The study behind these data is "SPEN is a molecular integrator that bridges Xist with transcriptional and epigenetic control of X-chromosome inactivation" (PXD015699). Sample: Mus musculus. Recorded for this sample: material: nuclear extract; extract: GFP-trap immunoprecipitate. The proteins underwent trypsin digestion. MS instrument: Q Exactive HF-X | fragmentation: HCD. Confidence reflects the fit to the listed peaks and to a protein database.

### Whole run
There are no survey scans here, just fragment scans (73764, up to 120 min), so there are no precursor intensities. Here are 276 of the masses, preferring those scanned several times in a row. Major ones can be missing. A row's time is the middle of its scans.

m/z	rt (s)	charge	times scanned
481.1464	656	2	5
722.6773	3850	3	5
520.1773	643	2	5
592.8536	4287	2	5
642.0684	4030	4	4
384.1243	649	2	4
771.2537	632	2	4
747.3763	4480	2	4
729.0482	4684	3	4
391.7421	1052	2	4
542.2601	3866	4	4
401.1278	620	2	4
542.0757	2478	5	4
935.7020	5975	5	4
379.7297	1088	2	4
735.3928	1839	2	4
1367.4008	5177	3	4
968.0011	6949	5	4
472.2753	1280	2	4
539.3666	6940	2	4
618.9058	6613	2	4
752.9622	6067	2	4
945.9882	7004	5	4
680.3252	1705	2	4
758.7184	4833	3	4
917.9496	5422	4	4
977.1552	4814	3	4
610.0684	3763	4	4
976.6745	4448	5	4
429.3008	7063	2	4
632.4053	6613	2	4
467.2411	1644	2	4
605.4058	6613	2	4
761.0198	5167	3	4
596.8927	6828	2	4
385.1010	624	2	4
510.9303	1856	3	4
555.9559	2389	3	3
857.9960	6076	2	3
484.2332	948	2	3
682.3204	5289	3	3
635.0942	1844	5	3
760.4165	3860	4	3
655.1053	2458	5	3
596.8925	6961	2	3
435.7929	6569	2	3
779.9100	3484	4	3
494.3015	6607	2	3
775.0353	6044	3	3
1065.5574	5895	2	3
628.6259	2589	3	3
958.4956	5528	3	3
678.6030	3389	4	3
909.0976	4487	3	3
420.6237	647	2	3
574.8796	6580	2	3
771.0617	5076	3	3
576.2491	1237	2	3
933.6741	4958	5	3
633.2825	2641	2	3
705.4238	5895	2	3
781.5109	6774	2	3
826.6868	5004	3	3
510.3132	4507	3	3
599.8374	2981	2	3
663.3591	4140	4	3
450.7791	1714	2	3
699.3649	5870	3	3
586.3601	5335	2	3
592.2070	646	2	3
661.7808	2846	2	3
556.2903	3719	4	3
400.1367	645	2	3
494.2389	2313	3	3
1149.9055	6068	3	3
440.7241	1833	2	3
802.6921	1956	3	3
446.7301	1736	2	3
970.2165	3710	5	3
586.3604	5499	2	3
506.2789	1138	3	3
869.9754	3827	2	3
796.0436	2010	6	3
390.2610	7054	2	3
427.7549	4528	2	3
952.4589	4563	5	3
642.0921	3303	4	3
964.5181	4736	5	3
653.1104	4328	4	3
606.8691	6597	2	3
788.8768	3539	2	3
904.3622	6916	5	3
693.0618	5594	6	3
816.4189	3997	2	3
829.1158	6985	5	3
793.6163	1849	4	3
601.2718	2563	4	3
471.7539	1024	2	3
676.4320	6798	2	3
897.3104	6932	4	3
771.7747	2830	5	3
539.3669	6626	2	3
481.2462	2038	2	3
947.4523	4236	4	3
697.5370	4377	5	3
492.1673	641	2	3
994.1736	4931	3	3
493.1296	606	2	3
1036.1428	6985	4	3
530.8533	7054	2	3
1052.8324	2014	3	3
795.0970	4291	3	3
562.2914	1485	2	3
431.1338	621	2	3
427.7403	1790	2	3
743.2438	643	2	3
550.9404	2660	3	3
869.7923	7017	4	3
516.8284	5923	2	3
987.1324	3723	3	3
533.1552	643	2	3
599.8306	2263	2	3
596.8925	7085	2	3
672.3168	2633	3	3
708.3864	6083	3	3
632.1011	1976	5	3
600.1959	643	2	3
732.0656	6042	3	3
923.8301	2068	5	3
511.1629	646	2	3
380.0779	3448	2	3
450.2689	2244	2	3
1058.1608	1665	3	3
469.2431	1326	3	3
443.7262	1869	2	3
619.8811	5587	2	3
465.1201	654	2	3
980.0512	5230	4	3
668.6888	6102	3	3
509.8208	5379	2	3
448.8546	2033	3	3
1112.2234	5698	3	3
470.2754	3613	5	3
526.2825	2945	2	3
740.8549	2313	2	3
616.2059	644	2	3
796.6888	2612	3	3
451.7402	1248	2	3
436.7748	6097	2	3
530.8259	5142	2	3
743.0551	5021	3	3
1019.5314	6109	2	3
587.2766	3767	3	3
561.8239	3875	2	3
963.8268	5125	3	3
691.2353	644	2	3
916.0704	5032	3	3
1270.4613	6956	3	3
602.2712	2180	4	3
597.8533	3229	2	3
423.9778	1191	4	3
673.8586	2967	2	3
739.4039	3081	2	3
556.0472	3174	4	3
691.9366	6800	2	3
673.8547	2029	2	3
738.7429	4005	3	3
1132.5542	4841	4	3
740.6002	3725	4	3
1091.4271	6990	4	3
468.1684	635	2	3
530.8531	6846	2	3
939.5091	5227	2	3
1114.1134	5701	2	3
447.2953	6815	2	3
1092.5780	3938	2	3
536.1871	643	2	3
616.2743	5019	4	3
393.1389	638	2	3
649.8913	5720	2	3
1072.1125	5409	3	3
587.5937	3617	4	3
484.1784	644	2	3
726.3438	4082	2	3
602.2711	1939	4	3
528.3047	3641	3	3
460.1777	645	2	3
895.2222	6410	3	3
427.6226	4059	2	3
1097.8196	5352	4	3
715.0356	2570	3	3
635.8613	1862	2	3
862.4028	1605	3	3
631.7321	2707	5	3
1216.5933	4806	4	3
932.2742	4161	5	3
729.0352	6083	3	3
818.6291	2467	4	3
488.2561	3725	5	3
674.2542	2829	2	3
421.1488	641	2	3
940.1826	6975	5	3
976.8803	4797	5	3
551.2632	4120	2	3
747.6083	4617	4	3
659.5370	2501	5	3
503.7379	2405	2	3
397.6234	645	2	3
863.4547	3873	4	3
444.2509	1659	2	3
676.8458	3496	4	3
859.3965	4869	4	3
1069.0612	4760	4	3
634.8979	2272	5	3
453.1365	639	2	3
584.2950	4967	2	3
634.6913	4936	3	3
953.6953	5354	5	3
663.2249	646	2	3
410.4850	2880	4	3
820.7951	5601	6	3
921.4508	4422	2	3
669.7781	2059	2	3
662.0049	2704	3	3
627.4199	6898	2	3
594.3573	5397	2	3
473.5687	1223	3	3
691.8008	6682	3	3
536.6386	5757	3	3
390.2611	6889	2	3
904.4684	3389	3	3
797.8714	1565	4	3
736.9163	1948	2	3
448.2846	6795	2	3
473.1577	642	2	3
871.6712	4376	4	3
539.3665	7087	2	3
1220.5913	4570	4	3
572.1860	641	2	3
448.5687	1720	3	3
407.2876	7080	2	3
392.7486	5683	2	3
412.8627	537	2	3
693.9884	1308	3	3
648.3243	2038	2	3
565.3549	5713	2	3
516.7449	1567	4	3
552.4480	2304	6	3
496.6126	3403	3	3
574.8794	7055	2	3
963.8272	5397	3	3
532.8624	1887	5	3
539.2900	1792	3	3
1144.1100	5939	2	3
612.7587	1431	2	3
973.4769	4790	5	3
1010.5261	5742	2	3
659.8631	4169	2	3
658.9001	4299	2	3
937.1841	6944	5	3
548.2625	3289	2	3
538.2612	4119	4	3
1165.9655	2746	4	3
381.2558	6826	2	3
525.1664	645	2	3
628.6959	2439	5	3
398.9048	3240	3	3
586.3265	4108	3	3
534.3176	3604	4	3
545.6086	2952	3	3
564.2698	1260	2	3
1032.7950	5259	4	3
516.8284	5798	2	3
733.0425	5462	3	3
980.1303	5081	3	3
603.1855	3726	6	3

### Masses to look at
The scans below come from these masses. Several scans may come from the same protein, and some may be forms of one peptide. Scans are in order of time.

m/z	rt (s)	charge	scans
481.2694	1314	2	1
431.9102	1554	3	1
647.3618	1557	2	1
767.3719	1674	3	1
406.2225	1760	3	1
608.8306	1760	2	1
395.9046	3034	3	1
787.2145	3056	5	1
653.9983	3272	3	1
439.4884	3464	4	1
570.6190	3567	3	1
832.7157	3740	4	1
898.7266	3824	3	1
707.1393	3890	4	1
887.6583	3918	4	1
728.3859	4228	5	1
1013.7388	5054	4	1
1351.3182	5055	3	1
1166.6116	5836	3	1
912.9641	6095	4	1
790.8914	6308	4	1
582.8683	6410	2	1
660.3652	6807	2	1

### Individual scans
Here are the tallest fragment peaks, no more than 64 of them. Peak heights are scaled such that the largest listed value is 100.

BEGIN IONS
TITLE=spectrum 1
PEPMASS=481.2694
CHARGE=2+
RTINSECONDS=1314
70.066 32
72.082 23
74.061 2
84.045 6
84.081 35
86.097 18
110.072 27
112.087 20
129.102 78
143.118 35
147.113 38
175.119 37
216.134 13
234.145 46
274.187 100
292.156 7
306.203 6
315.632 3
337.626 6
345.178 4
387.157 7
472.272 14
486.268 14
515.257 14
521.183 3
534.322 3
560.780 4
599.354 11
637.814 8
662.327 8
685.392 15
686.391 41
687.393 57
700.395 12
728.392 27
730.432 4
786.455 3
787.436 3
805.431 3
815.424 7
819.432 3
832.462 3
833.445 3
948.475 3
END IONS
Best match: RLSELESK, confident
From: Centrosomal protein of 55 kDa (Cep55, Q8BT07)
Interpreted peaks: immonium E-H2O at 84.045 | immonium K-NH3 at 84.081 | immonium L/I at 86.097 | immonium R-NH3 at 112.087 | y(1)-H2O at 129.102 | y(1) at 147.113 | y(2)-H2O at 216.134 | y(2) at 234.145 | y(3)-H2O at 345.178 | b(4) at 486.268 | b(5) at 599.354 | a(6) at 700.395 | b(6) at 728.392 | a(7) at 787.436 | y(7) at 805.431 | b(7) at 815.424

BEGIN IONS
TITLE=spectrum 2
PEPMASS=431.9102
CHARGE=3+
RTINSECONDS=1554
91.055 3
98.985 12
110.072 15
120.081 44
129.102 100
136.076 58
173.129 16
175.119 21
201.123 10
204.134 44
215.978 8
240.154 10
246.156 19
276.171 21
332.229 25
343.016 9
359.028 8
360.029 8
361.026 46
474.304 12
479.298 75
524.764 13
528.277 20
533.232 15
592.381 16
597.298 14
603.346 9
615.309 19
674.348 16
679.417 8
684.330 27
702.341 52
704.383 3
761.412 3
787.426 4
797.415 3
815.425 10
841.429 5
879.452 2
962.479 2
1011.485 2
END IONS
Best match: LREESSIFKGK, confident
From: Centrosomal protein of 55 kDa (Cep55, Q8BT07)
Interpreted peaks: immonium F at 120.081 | y(1)-H2O at 129.102 | internal SI-CO at 173.129 | internal SI at 201.123 | y(2) at 204.134 | y(4)^2+ at 240.154 | internal FK at 276.171 | y(3) at 332.229 | y(4) at 479.298 | b(4) at 528.277 | y(5) at 592.381 | b(5)-H2O at 597.298 | b(5) at 615.309 | a(6) at 674.348 | y(6) at 679.417 | b(6)-H2O at 684.330 | b(6) at 702.341 | a(7) at 787.426 | b(7)-H2O at 797.415 | b(7) at 815.425

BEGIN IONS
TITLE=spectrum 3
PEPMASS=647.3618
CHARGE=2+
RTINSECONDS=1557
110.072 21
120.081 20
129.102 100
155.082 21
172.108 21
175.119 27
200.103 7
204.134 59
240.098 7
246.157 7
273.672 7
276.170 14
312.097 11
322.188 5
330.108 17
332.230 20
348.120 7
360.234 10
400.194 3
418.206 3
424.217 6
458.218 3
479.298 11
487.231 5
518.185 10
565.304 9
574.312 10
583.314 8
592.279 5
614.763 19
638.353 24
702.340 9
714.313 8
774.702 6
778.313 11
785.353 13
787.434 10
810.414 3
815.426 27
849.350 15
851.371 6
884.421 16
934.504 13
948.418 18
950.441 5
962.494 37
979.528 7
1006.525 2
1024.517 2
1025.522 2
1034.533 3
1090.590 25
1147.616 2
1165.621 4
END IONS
The same neutral mass as scan 2, in a different charge state and at about the same time. Shared peaks include scan 2's b(6), b(7), y(2), y(3) and y(4).
Best match: LREESSIFKGK, confident
From: Centrosomal protein of 55 kDa (Cep55, Q8BT07)
Interpreted peaks: immonium F at 120.081 | y(1)-H2O at 129.102 | y(2) at 204.134 | y(3) at 332.230 | y(4) at 479.298 | b(10)-H2O^2+ at 565.304 | b(10)^2+ at 574.312 | p-H2O^2+ at 638.353 | b(6) at 702.340 | a(7) at 787.434 | b(7) at 815.426 | a(8) at 934.504 | b(8) at 962.494 | y(9)-H2O at 1006.525 | b(9) at 1090.590 | b(10) at 1147.616

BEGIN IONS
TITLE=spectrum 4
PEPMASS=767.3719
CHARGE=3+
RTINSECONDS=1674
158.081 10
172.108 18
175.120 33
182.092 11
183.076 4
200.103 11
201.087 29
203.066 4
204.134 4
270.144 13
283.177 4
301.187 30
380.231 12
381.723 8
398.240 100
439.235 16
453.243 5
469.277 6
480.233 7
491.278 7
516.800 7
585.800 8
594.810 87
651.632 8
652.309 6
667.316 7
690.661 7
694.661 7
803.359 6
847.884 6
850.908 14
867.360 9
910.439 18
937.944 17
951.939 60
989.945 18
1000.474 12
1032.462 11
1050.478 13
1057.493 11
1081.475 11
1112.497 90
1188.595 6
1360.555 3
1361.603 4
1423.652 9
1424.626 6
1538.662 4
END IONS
Best match: SDIGPARDANDPVDDRHAPPGK, probable
From: Pre-mRNA-processing factor 6 (Prpf6, Q91YR7)
Interpreted peaks: b(2) at 203.066 | y(2) at 204.134 | y(3)-H2O at 283.177 | y(3) at 301.187 | y(4)-H2O at 380.231 | y(7)^2+ at 381.723 | y(4) at 398.240 | y(8)^2+ at 439.235 | y(5) at 469.277 | internal DRHA at 480.233 | y(11)-H2O^2+ at 585.800 | y(11)^2+ at 594.810 | b(16)^2+ at 847.884 | b(18)^2+ at 951.939 | b(11) at 1112.497 | b(14) at 1423.652 | b(15) at 1538.662

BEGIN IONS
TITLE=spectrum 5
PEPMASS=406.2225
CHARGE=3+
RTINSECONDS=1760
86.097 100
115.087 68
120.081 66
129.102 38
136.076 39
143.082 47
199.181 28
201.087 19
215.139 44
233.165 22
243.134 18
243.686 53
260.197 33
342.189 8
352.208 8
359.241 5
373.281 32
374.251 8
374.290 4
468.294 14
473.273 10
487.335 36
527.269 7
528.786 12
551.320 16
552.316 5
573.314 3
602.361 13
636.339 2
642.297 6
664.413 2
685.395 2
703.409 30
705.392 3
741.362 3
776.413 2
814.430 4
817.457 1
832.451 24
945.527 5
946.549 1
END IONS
Best match: AAELETDIRAK, confident
From: Pre-mRNA-processing factor 6 (Prpf6, Q91YR7)
Interpreted peaks: immonium L/I at 86.097 | a(2) at 115.087 | y(1)-H2O at 129.102 | b(2) at 143.082 | internal AE at 201.087 | internal EL-CO at 215.139 | internal EL at 243.134 | y(6)^2+ at 352.208 | y(3) at 374.251 | y(8)^2+ at 473.273 | y(4) at 487.335 | y(9)-H2O^2+ at 528.786 | y(10)^2+ at 573.314 | y(5) at 602.361 | y(6)-H2O at 685.395 | y(6) at 703.409 | y(7) at 832.451 | y(8) at 945.527

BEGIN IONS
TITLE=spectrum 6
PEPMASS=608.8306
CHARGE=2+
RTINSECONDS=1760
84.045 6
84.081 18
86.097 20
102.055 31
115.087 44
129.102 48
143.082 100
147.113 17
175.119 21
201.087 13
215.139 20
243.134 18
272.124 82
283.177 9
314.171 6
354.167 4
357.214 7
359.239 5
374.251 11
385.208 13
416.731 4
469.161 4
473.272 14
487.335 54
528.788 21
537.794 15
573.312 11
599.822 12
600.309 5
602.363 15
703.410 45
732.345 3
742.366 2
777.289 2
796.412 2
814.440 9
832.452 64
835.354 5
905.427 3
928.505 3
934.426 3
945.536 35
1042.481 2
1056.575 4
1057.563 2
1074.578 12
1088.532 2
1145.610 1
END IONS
The same neutral mass as scan 5, at another charge and at about the same time. Shared peaks include that scan's y(3), y(4), y(5), y(6), y(7), y(8), y(8)^2+ and y(10)^2+.
Best match: AAELETDIRAK, confident
From: Pre-mRNA-processing factor 6 (Prpf6, Q91YR7)
Interpreted peaks: immonium E-H2O at 84.045 | immonium K-NH3 at 84.081 | immonium L/I at 86.097 | immonium E at 102.055 | a(2) at 115.087 | y(1)-H2O at 129.102 | b(2) at 143.082 | y(1) at 147.113 | internal AE at 201.087 | internal EL-CO at 215.139 | internal EL at 243.134 | b(3) at 272.124 | internal AEL at 314.171 | a(4) at 357.214 | y(3) at 374.251 | b(4) at 385.208 | y(7)^2+ at 416.731 | y(8)^2+ at 473.272 | y(4) at 487.335 | y(9)-H2O^2+ at 528.788 | y(9)^2+ at 537.794 | y(10)^2+ at 573.312 | p-H2O^2+ at 599.822 | y(5) at 602.363 | y(6) at 703.410 | y(7)-H2O at 814.440 | y(7) at 832.452 | y(8)-NH3 at 928.505 | y(8) at 945.536 | y(9)-H2O at 1056.575 | y(9) at 1074.578 | y(10) at 1145.610

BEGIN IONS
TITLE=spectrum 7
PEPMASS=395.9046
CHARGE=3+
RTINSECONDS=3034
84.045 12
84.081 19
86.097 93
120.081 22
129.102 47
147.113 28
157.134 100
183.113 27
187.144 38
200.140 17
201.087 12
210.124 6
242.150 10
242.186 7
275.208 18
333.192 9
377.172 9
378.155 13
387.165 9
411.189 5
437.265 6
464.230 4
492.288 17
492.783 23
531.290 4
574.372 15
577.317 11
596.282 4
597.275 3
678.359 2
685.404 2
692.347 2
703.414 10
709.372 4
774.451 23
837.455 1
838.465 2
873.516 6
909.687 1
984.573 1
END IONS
Best match: ALQVAEWLKK, confident
From: HAUS augmin-like complex subunit 1 (Haus1, Q8BHX1)
Interpreted peaks: immonium E-H2O at 84.045 | immonium K-NH3 at 84.081 | immonium L/I at 86.097 | y(1)-H2O at 129.102 | y(1) at 147.113 | a(2) at 157.134 | internal AE at 201.087 | internal LQ at 242.150 | internal LK at 242.186 | y(2) at 275.208 | internal AEW at 387.165 | y(7)^2+ at 437.265 | y(8)-H2O^2+ at 492.288 | y(8)-NH3^2+ at 492.783 | y(4) at 574.372 | y(5)-H2O at 685.404 | y(5) at 703.414 | y(6) at 774.451 | y(7) at 873.516

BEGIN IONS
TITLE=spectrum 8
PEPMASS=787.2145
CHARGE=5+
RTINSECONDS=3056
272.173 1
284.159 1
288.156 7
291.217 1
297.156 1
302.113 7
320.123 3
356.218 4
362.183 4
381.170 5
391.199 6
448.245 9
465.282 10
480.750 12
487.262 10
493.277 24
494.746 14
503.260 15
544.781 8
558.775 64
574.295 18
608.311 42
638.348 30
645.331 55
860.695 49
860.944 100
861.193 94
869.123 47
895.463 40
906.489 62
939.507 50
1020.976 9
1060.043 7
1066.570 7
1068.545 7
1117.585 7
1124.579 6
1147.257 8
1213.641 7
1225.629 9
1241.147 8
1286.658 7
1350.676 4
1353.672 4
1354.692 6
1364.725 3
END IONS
Best match: LIEHPSSSHQVLSEIRPQAIEQVQTQTHIASGPASR, probable
From: AT-rich interactive domain-containing protein 2 (Arid2, E9Q7E2)
Interpreted peaks: internal PQA at 297.156 | b(3) at 356.218 | y(9)^2+ at 448.245 | a(4) at 465.282 | y(5) at 487.262 | b(4) at 493.277 | b(9)^2+ at 494.746 | b(10)^2+ at 558.775 | y(6) at 574.295 | b(11)^2+ at 608.311 | y(7) at 645.331 | y(9) at 895.463 | y(25)^3+ at 906.489 | y(26)^3+ at 939.507 | y(20)^2+ at 1060.043 | y(11) at 1124.579 | y(32)^3+ at 1147.257 | y(12) at 1225.629 | y(13) at 1353.672

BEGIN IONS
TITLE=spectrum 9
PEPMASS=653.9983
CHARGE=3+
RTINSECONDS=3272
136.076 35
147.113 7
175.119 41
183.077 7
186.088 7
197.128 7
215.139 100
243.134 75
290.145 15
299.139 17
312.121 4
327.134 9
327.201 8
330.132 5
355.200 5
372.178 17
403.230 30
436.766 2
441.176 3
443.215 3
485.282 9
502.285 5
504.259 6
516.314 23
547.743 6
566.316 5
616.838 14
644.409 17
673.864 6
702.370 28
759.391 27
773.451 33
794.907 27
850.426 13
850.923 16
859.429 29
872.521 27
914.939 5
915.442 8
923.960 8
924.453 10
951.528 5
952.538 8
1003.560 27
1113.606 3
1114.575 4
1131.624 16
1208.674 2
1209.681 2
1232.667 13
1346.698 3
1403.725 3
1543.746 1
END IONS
Best match: LEEANGNTQMVEKIIDR, confident
From: Pre-mRNA-processing factor 6 (Prpf6, Q91YR7)
Interpreted peaks: y(1) at 175.119 | internal AN at 186.088 | a(2) at 215.139 | b(2) at 243.134 | y(2) at 290.145 | internal EEA-H2O at 312.121 | internal EEA at 330.132 | b(3) at 372.178 | y(3) at 403.230 | y(7)^2+ at 436.766 | b(4) at 443.215 | y(8)^2+ at 502.285 | y(4) at 516.314 | y(9)^2+ at 566.316 | y(10)^2+ at 616.838 | y(5) at 644.409 | y(11)^2+ at 673.864 | y(12)^2+ at 702.370 | y(13)^2+ at 759.391 | y(6) at 773.451 | y(14)^2+ at 794.907 | y(15)-H2O^2+ at 850.426 | y(15)-NH3^2+ at 850.923 | y(15)^2+ at 859.429 | y(7) at 872.521 | y(16)-H2O^2+ at 914.939 | y(16)-NH3^2+ at 915.442 | y(16)^2+ at 923.960 | y(8) at 1003.560 | y(9)-H2O at 1113.606 | y(9) at 1131.624 | y(10) at 1232.667 | y(11) at 1346.698 | y(12) at 1403.725

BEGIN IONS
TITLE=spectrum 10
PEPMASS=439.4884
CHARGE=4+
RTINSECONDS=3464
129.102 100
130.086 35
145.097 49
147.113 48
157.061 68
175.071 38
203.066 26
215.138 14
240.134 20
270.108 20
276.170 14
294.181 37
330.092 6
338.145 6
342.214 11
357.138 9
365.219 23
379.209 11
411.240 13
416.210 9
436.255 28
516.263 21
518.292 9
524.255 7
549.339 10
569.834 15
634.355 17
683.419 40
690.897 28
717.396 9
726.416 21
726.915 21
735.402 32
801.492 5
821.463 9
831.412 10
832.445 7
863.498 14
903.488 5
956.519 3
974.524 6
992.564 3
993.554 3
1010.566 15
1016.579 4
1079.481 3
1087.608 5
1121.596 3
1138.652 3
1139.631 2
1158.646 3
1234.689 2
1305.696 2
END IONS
Best match: SDTALEKFKGEIAAFK, confident
From: Centrosomal protein of 55 kDa (Cep55, Q8BT07)
Interpreted peaks: y(1)-H2O at 129.102 | y(1)-NH3 at 130.086 | y(1) at 147.113 | a(2) at 175.071 | b(2) at 203.066 | y(2)-H2O at 276.170 | y(2) at 294.181 | b(4)-H2O at 357.138 | y(3) at 365.219 | y(4) at 436.255 | y(14)^3+ at 518.292 | y(5) at 549.339 | y(10)^2+ at 569.834 | y(11)^2+ at 634.355 | y(12)^2+ at 690.897 | y(7)-H2O at 717.396 | y(13)^2+ at 726.416 | y(13)^2+ M+1 at 726.915 | y(7) at 735.402 | y(8) at 863.498 | y(9)-H2O at 992.564 | y(9) at 1010.566 | y(10) at 1138.652

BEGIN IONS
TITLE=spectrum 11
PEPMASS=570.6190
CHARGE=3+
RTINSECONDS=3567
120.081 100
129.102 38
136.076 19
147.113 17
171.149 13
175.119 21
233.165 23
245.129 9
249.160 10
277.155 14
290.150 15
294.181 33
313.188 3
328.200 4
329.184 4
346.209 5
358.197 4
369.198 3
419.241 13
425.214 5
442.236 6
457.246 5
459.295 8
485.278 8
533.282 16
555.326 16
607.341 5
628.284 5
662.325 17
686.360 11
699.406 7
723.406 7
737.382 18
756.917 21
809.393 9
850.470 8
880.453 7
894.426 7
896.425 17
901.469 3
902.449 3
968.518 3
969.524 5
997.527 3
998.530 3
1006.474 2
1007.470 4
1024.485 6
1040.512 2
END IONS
Best match: KAQNIMQSFENPFR, confident
From: Exosome complex component 10 (Exosc10, P56960)
Interpreted peaks: immonium F at 120.081 | y(1) at 175.119 | internal PF at 245.129 | b(3) at 328.200 | y(3) at 419.241 | b(4)-NH3 at 425.214 | b(4) at 442.236 | y(4) at 533.282 | b(5) at 555.326 | y(5) at 662.325 | b(6) at 686.360 | y(6) at 809.393 | y(7) at 896.425 | b(8) at 901.469 | y(8)-H2O at 1006.474 | y(8)-NH3 at 1007.470 | y(8) at 1024.485

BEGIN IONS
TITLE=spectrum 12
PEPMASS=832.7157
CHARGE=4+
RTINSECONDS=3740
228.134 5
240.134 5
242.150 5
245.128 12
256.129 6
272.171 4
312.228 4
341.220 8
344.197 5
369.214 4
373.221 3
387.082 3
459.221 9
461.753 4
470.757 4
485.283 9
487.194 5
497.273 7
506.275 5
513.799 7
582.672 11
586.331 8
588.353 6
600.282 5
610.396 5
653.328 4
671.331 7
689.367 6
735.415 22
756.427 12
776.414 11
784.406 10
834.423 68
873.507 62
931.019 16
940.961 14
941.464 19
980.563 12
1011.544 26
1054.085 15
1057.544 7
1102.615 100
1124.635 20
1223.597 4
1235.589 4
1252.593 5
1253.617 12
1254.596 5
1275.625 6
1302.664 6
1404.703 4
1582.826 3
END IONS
Best match: LVQKGTEPSALPFVDPNARPLAPEVSIKTPR, probable
From: Multifunctional protein CAD (Cad, B2RQC6)
Interpreted peaks: internal VQ at 228.134 | internal PF at 245.128 | internal PSA at 256.129 | y(2) at 272.171 | b(3) at 341.220 | internal PFV at 344.197 | internal PSAL at 369.214 | y(3) at 373.221 | internal PFVD at 459.221 | b(9)-H2O^2+ at 461.753 | b(9)^2+ at 470.757 | b(10)-H2O^2+ at 497.273 | b(10)^2+ at 506.275 | y(9)^2+ at 513.799 | y(16)^3+ at 582.672 | y(20)^3+ at 735.415 | b(7) at 756.427 | y(16)^2+ at 873.507 | y(17)^2+ at 931.019 | y(18)^2+ at 980.563 | b(10) at 1011.544 | y(19)^2+ at 1054.085 | y(20)^2+ at 1102.615 | b(11) at 1124.635 | b(15) at 1582.826

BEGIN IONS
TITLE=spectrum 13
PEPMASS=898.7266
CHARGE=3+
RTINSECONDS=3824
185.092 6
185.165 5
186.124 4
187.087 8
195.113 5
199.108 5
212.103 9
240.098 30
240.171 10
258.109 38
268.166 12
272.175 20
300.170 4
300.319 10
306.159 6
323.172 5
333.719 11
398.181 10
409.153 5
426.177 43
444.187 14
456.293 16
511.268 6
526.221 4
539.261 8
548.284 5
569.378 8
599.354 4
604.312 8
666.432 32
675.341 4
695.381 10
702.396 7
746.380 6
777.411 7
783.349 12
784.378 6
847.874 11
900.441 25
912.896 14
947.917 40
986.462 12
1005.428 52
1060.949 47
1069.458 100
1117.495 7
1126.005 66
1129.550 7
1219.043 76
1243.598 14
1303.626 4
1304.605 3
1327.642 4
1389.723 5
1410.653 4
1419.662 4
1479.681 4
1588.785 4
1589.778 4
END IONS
Best match: EQWIQDAEECD(-18.01)RAGSVATCQAVM(+15.99)R, unlikely; else EQWIQDAEECDRAGS(-18.01)VATCQAVM(+15.99)R, unlikely; else EQWIQDAEECDRAGSVAT(-18.01)CQAVM(+15.99)R, unlikely
Positional isomers that this scan does not fully resolve.
From: Pre-mRNA-processing factor 6 (Prpf6, Q91YR7), if the peptide is right
Interpreted peaks, taking the likeliest candidate: b(2)-H2O at 240.098 | b(2) at 258.109 | internal WI-CO at 272.175 | internal WI at 300.170 | b(3)-H2O at 426.177 | b(3) at 444.187 | b(4)-H2O at 539.261 | y(15)^2+ at 783.349 | y(16)^2+ at 847.874 | y(18)^2+ at 947.917 | y(19)^2+ at 1005.428 | y(20)-NH3^2+ at 1060.949 | y(20)^2+ at 1069.458 | y(21)-NH3^2+ at 1117.495 | y(21)^2+ at 1126.005 | y(22)^2+ at 1219.043

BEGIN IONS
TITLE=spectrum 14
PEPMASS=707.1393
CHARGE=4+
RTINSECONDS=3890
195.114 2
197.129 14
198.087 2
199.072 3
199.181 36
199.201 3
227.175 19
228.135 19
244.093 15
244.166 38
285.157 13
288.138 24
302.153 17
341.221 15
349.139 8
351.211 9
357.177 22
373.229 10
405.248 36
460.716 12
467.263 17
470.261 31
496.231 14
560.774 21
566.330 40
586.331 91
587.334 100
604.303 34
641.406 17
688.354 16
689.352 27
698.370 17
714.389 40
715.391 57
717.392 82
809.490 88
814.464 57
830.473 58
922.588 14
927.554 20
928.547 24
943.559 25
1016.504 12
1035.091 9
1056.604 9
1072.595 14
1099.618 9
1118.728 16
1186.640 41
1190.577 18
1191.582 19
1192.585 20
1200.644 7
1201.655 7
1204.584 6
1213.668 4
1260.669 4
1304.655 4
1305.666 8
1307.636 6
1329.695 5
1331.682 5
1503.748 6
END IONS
Best match: VGMLLDEASGVNKHQQPVLPAGLQVPK, possible
From: Exosome complex component 10 (Exosc10, P56960), if the peptide is right
Interpreted peaks: y(2) at 244.166 | b(3) at 288.138 | y(8)^2+ at 405.248 | y(8) at 809.490

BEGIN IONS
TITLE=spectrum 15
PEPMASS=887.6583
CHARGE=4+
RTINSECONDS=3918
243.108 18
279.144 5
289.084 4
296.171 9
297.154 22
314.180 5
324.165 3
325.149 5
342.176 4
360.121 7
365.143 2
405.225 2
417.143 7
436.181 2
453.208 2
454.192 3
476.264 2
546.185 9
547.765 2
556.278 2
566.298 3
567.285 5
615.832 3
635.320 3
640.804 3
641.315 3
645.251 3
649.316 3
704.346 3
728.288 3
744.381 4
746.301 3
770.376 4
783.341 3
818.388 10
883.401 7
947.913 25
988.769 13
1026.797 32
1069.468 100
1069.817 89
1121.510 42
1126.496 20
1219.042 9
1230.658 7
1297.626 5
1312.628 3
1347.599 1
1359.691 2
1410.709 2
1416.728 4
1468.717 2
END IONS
Best match: ANGVEINREQWIQDAEECD(-18.01)RAGSVATCQAVM(+15.99)R, unlikely; else ANGVEINREQWIQDAEECDRAGS(-18.01)VATCQAVM(+15.99)R, unlikely; else ANGVEINREQWIQDAEECDRAGSVAT(-18.01)CQAVM(+15.99)R, unlikely
Positional isomers that this scan does not fully resolve.
From: Pre-mRNA-processing factor 6 (Prpf6, Q91YR7), if the peptide is right
Interpreted peaks, taking the likeliest candidate: b(3) at 243.108 | a(4) at 314.180 | b(4)-H2O at 324.165 | b(4)-NH3 at 325.149 | b(4) at 342.176 | b(5)-H2O at 453.208 | b(5)-NH3 at 454.192 | b(10)-NH3^2+ at 547.765 | b(10)^2+ at 556.278 | b(6)-H2O at 566.298 | b(6)-NH3 at 567.285 | b(11)-NH3^2+ at 640.804 | b(11)^2+ at 649.316 | y(15)^2+ at 783.341 | b(14)-H2O^2+ at 818.388 | p-NH3^4+ at 883.401 | y(18)^2+ at 947.913 | y(26)^3+ at 988.769 | y(20)^2+ at 1069.468 | y(30)^3+ at 1121.510 | y(22)^2+ at 1219.042 | b(11) at 1297.626 | y(24)^2+ at 1347.599 | b(12) at 1410.709

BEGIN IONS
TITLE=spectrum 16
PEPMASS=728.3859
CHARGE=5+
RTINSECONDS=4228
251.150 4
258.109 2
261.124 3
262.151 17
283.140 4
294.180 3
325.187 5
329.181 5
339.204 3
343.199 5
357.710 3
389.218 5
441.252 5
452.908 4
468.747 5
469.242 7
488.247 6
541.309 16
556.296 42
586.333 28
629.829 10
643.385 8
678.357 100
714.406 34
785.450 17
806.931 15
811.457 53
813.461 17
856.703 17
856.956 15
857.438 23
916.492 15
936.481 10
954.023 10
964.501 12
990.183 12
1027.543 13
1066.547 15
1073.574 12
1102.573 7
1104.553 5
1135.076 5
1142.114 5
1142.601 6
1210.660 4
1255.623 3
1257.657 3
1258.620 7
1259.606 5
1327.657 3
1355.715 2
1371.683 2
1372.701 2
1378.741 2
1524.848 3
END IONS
Best match: SQITQLESLKQLHGFTITEQPFPLQREPESR, probable
From: Centrosomal protein of 55 kDa (Cep55, Q8BT07)
Interpreted peaks: internal LH at 251.150 | internal EQ at 258.109 | y(2) at 262.151 | internal QIT-H2O at 325.187 | b(3) at 329.181 | internal PLQ at 339.204 | internal QIT at 343.199 | y(4) at 488.247 | y(9)^2+ at 556.296 | y(10)^2+ at 629.829 | y(11)^2+ at 678.357 | y(14)^2+ at 857.438 | b(17)-H2O^2+ at 954.023 | y(16)^2+ at 964.501 | y(26)^3+ at 1027.543 | y(18)^2+ at 1066.547 | y(19)^2+ at 1135.076 | b(20)^2+ at 1142.114 | y(21)^2+ at 1255.623 | y(11) at 1355.715

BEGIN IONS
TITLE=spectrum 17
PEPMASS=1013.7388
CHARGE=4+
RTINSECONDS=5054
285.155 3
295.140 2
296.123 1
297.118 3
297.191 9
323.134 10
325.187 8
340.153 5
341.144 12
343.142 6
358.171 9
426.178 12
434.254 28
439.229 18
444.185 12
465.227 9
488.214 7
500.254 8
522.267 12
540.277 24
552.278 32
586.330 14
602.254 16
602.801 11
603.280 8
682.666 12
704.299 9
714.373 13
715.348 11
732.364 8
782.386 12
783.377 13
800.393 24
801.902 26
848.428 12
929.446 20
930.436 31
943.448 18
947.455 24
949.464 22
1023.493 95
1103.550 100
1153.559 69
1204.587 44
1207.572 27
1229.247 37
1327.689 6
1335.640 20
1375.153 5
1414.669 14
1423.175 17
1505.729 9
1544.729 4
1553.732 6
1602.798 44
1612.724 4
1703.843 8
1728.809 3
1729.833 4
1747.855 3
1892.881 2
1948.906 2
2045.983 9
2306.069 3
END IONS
Best match: QTQFGGLNTPYPGGLNTPYPGGMTPGLMTPGTGELDMRK, probable
From: Pre-mRNA-processing factor 6 (Prpf6, Q91YR7)
Interpreted peaks: internal GLN at 285.155 | internal PGGL at 325.187 | b(3)-NH3 at 341.144 | internal PGGM at 343.142 | b(3) at 358.171 | y(3) at 434.254 | internal PGGLN at 439.229 | b(4)-NH3 at 488.214 | internal PGLMT at 500.254 | internal PGGLNT at 540.277 | y(10)^2+ at 552.278 | b(6)-NH3 at 602.254 | y(11)^2+ at 602.801 | y(20)^3+ at 682.666 | b(7)-NH3 at 715.348 | b(7) at 732.364 | y(15)^2+ at 801.902 | y(7) at 848.428 | b(9)-H2O at 929.446 | b(9)-NH3 at 930.436 | b(9) at 947.455 | y(8) at 949.464 | y(20)^2+ at 1023.493 | y(10) at 1103.550 | y(22)^2+ at 1153.559 | y(11) at 1204.587 | b(11) at 1207.572 | y(12) at 1335.640 | y(28)-NH3^2+ at 1414.669 | y(28)^2+ at 1423.175 | y(14) at 1505.729 | y(30)-NH3^2+ at 1544.729 | y(15) at 1602.798 | y(16) at 1703.843 | b(17)-NH3 at 1729.833 | y(19) at 1948.906 | y(20) at 2045.983 | y(22) at 2306.069

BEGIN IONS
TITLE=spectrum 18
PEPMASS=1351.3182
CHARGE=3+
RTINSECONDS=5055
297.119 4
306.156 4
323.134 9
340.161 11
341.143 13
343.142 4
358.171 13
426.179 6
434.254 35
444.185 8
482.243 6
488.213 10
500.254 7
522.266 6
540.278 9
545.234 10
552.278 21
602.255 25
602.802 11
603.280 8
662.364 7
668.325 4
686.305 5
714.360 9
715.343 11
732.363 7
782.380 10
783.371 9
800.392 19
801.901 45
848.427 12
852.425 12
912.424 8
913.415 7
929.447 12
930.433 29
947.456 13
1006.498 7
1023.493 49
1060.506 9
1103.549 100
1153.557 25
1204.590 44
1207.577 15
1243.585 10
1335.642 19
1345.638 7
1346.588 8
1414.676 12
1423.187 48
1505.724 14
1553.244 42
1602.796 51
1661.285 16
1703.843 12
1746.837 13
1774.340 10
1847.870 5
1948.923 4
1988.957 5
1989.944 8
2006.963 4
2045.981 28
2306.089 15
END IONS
The same neutral mass as scan 17, at another charge and at about the same time. Shared peaks include that scan's y(15)^2+, y(16), y(19), y(20), y(20)^2+, y(22), y(22)^2+ and y(28)^2+.
Best match: QTQFGGLNTPYPGGLNTPYPGGMTPGLMTPGTGELDMRK, probable
From: Pre-mRNA-processing factor 6 (Prpf6, Q91YR7)
Interpreted peaks: b(3)-H2O at 340.161 | b(3)-NH3 at 341.143 | internal PGGM at 343.142 | b(3) at 358.171 | y(3) at 434.254 | b(4)-NH3 at 488.213 | internal PGLMT at 500.254 | internal PGGLNT at 540.278 | b(5)-NH3 at 545.234 | y(10)^2+ at 552.278 | b(6)-NH3 at 602.255 | y(11)^2+ at 602.802 | y(5) at 662.364 | y(12)^2+ at 668.325 | b(7)-H2O at 714.360 | b(7)-NH3 at 715.343 | b(7) at 732.363 | y(15)^2+ at 801.901 | y(7) at 848.427 | y(16)^2+ at 852.425 | b(9)-H2O at 929.447 | b(9)-NH3 at 930.433 | b(9) at 947.456 | y(9) at 1006.498 | y(20)^2+ at 1023.493 | y(10) at 1103.549 | y(22)^2+ at 1153.557 | y(11) at 1204.590 | b(11) at 1207.577 | y(12) at 1335.642 | p-NH3^3+ at 1345.638 | y(28)-NH3^2+ at 1414.676 | y(28)^2+ at 1423.187 | y(30)^2+ at 1553.244 | y(15) at 1602.796 | y(16) at 1703.843 | b(17) at 1746.837 | y(35)^2+ at 1774.340 | y(36)^2+ at 1847.870 | y(19) at 1948.923 | b(19)-H2O at 1988.957 | b(19)-NH3 at 1989.944 | b(19) at 2006.963 | y(20) at 2045.981 | y(22) at 2306.089

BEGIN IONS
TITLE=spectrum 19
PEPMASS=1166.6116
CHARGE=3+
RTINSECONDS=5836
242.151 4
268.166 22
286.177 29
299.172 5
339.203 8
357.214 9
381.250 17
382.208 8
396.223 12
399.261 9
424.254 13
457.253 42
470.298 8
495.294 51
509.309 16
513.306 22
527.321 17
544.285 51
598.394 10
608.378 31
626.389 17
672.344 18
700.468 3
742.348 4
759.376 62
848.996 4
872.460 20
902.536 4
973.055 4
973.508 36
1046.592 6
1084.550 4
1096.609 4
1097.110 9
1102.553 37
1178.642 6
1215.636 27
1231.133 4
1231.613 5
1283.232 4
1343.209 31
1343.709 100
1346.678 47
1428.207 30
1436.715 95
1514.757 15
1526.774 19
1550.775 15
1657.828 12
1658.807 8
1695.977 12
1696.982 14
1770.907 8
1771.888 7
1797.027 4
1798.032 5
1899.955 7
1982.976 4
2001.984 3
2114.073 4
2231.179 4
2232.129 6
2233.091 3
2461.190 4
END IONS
Best match: AITIAGVPQSVTE(-18.01)CVKQICLVM(+15.99)LETLSQSPQGR, unlikely; else AITIAGVPQSVT(-18.01)ECVKQICLVM(+15.99)LETLSQSPQGR, unlikely
Positional isomers that this scan does not fully resolve.
From: Poly(rC)-binding protein 1 (Pcbp1, P60335), if the peptide is right
Interpreted peaks, taking the likeliest candidate: internal QI at 242.151 | b(3)-H2O at 268.166 | b(3) at 286.177 | b(4)-H2O at 381.250 | internal GVPQ at 382.208 | b(4) at 399.261 | y(4) at 457.253 | b(5) at 470.298 | b(6)-H2O at 509.309 | b(6) at 527.321 | y(5) at 544.285 | a(7) at 598.394 | b(7)-H2O at 608.378 | b(7) at 626.389 | y(6) at 672.344 | y(7)-NH3 at 742.348 | y(7) at 759.376 | y(8) at 872.460 | y(9) at 973.508 | y(10)-H2O at 1084.550 | y(10) at 1102.553 | y(11) at 1215.636 | y(26)-NH3^2+ at 1428.207 | y(26)^2+ at 1436.715 | y(28)^2+ at 1514.757 | y(20)-NH3 at 2232.129

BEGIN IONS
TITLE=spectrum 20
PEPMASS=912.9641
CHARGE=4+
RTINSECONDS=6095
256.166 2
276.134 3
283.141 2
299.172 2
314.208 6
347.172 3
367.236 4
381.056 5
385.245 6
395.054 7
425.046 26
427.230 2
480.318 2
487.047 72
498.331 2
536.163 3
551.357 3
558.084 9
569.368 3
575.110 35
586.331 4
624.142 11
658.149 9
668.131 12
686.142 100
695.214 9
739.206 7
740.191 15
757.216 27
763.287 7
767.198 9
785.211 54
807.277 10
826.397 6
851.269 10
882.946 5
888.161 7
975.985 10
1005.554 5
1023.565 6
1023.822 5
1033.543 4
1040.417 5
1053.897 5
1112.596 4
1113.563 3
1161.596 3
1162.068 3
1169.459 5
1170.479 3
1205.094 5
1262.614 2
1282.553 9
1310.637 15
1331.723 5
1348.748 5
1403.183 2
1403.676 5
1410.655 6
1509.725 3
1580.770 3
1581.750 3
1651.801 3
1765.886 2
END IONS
Best match: SILALAFQANPNSEEIWLAAVKLESENNEYER, confident
From: Pre-mRNA-processing factor 6 (Prpf6, Q91YR7)
Interpreted peaks: b(3) at 314.208 | b(4)-H2O at 367.236 | b(4) at 385.245 | b(5)-H2O at 480.318 | b(5) at 498.331 | b(6)-H2O at 551.357 | b(6) at 569.368 | y(14)^2+ at 826.397 | y(15)^2+ at 882.946 | y(16)^2+ at 975.985 | y(20)^2+ at 1205.094 | y(10) at 1282.553 | y(22)^2+ at 1310.637 | y(24)^2+ at 1403.183 | y(24)^2+ M+1 at 1403.676 | y(11) at 1410.655 | y(12) at 1509.725 | y(13) at 1580.770 | y(14) at 1651.801

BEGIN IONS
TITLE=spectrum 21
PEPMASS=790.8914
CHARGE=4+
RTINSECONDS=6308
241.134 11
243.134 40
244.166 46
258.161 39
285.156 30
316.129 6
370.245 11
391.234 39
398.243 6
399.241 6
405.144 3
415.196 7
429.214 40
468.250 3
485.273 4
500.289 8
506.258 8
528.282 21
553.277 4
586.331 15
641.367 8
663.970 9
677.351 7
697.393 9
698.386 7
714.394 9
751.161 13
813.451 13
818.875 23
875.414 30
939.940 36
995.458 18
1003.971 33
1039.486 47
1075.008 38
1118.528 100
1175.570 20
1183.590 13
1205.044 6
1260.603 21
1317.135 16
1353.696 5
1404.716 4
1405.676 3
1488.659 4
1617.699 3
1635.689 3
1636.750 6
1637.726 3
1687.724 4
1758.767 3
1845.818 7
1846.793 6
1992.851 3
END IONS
Best match: LEWVLGNISAAQELCEEALRHYEDFPK, confident
From: Pre-mRNA-processing factor 6 (Prpf6, Q91YR7)
Interpreted peaks: b(2) at 243.134 | y(2) at 244.166 | internal LGN at 285.156 | internal EW at 316.129 | y(3) at 391.234 | internal LGNI at 398.243 | internal WVL at 399.241 | internal EWV at 415.196 | b(3) at 429.214 | a(4) at 500.289 | y(4) at 506.258 | b(4) at 528.282 | b(5) at 641.367 | b(6) at 698.386 | y(13)^2+ at 818.875 | y(14)^2+ at 875.414 | y(15)^2+ at 939.940 | y(16)-NH3^2+ at 995.458 | y(16)^2+ at 1003.971 | y(17)^2+ at 1039.486 | y(18)^2+ at 1075.008 | y(19)^2+ at 1118.528 | y(22)^2+ at 1260.603 | y(23)^2+ at 1317.135 | y(13) at 1636.750

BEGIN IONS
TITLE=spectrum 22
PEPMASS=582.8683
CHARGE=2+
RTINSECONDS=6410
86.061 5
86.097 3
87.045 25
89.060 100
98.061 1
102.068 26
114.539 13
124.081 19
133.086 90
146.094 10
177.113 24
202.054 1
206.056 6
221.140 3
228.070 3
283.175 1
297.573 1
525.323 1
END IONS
Best match: no confident match

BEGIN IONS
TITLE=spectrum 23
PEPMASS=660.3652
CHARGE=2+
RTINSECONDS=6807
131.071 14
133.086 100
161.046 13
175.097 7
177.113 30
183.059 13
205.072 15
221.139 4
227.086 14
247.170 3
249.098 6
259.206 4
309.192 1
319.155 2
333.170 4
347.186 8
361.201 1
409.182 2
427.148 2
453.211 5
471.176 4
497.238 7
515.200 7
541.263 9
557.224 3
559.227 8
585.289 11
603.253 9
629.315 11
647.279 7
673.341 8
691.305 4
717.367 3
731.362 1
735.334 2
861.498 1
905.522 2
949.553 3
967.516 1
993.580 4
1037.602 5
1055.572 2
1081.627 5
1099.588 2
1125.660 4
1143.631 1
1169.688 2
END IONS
Best match: not identified

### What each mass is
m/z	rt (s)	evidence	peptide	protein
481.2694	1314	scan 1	RLSELESK	Cep55
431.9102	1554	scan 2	LREESSIFKGK	Cep55
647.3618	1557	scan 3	LREESSIFKGK	Cep55
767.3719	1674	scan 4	SDIGPARDANDPVDDRHAPPGK	Prpf6
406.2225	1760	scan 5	AAELETDIRAK	Prpf6
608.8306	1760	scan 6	AAELETDIRAK	Prpf6
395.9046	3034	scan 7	ALQVAEWLKK	Haus1
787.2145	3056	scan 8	LIEHPSSSHQVLSEIRPQAIEQVQTQTHIASGPASR	Arid2
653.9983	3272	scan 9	LEEANGNTQMVEKIIDR	Prpf6
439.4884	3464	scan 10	SDTALEKFKGEIAAFK	Cep55
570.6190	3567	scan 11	KAQNIMQSFENPFR	Exosc10
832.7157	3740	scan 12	LVQKGTEPSALPFVDPNARPLAPEVSIKTPR	Cad
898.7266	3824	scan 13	EQWIQDAEECD(-18.01)RAGSVATCQAVM(+15.99)R (only a guess)	Prpf6, if the peptide is right
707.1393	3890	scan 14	VGMLLDEASGVNKHQQPVLPAGLQVPK (uncertain)	Exosc10, if the peptide is right
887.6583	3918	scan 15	ANGVEINREQWIQDAEECD(-18.01)RAGSVATCQAVM(+15.99)R (only a guess)	Prpf6, if the peptide is right
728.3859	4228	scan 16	SQITQLESLKQLHGFTITEQPFPLQREPESR	Cep55
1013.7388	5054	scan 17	QTQFGGLNTPYPGGLNTPYPGGMTPGLMTPGTGELDMRK	Prpf6
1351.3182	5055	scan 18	QTQFGGLNTPYPGGLNTPYPGGMTPGLMTPGTGELDMRK	Prpf6
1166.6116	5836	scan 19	AITIAGVPQSVTE(-18.01)CVKQICLVM(+15.99)LETLSQSPQGR (only a guess)	Pcbp1, if the peptide is right
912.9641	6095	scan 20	SILALAFQANPNSEEIWLAAVKLESENNEYER	Prpf6
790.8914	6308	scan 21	LEWVLGNISAAQELCEEALRHYEDFPK	Prpf6
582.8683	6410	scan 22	unknown	-
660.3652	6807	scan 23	unknown	-

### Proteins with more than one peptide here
- Scans 1, 2, 3, 10 and 16: 4 peptides of Centrosomal protein of 55 kDa (Cep55, Q8BT07). These scans cover residues 23-38, 138-145, 306-316 and 388-418 of its 462 residues.
- Scans 4, 5, 6, 9, 17, 18, 20 and 21: 6 peptides of Pre-mRNA-processing factor 6 (Prpf6, Q91YR7). These scans cover residues 32-53, 204-242, 379-389, 473-489, 629-660 and 684-710 of its 941 residues. Scans 13 and 15 may belong here too.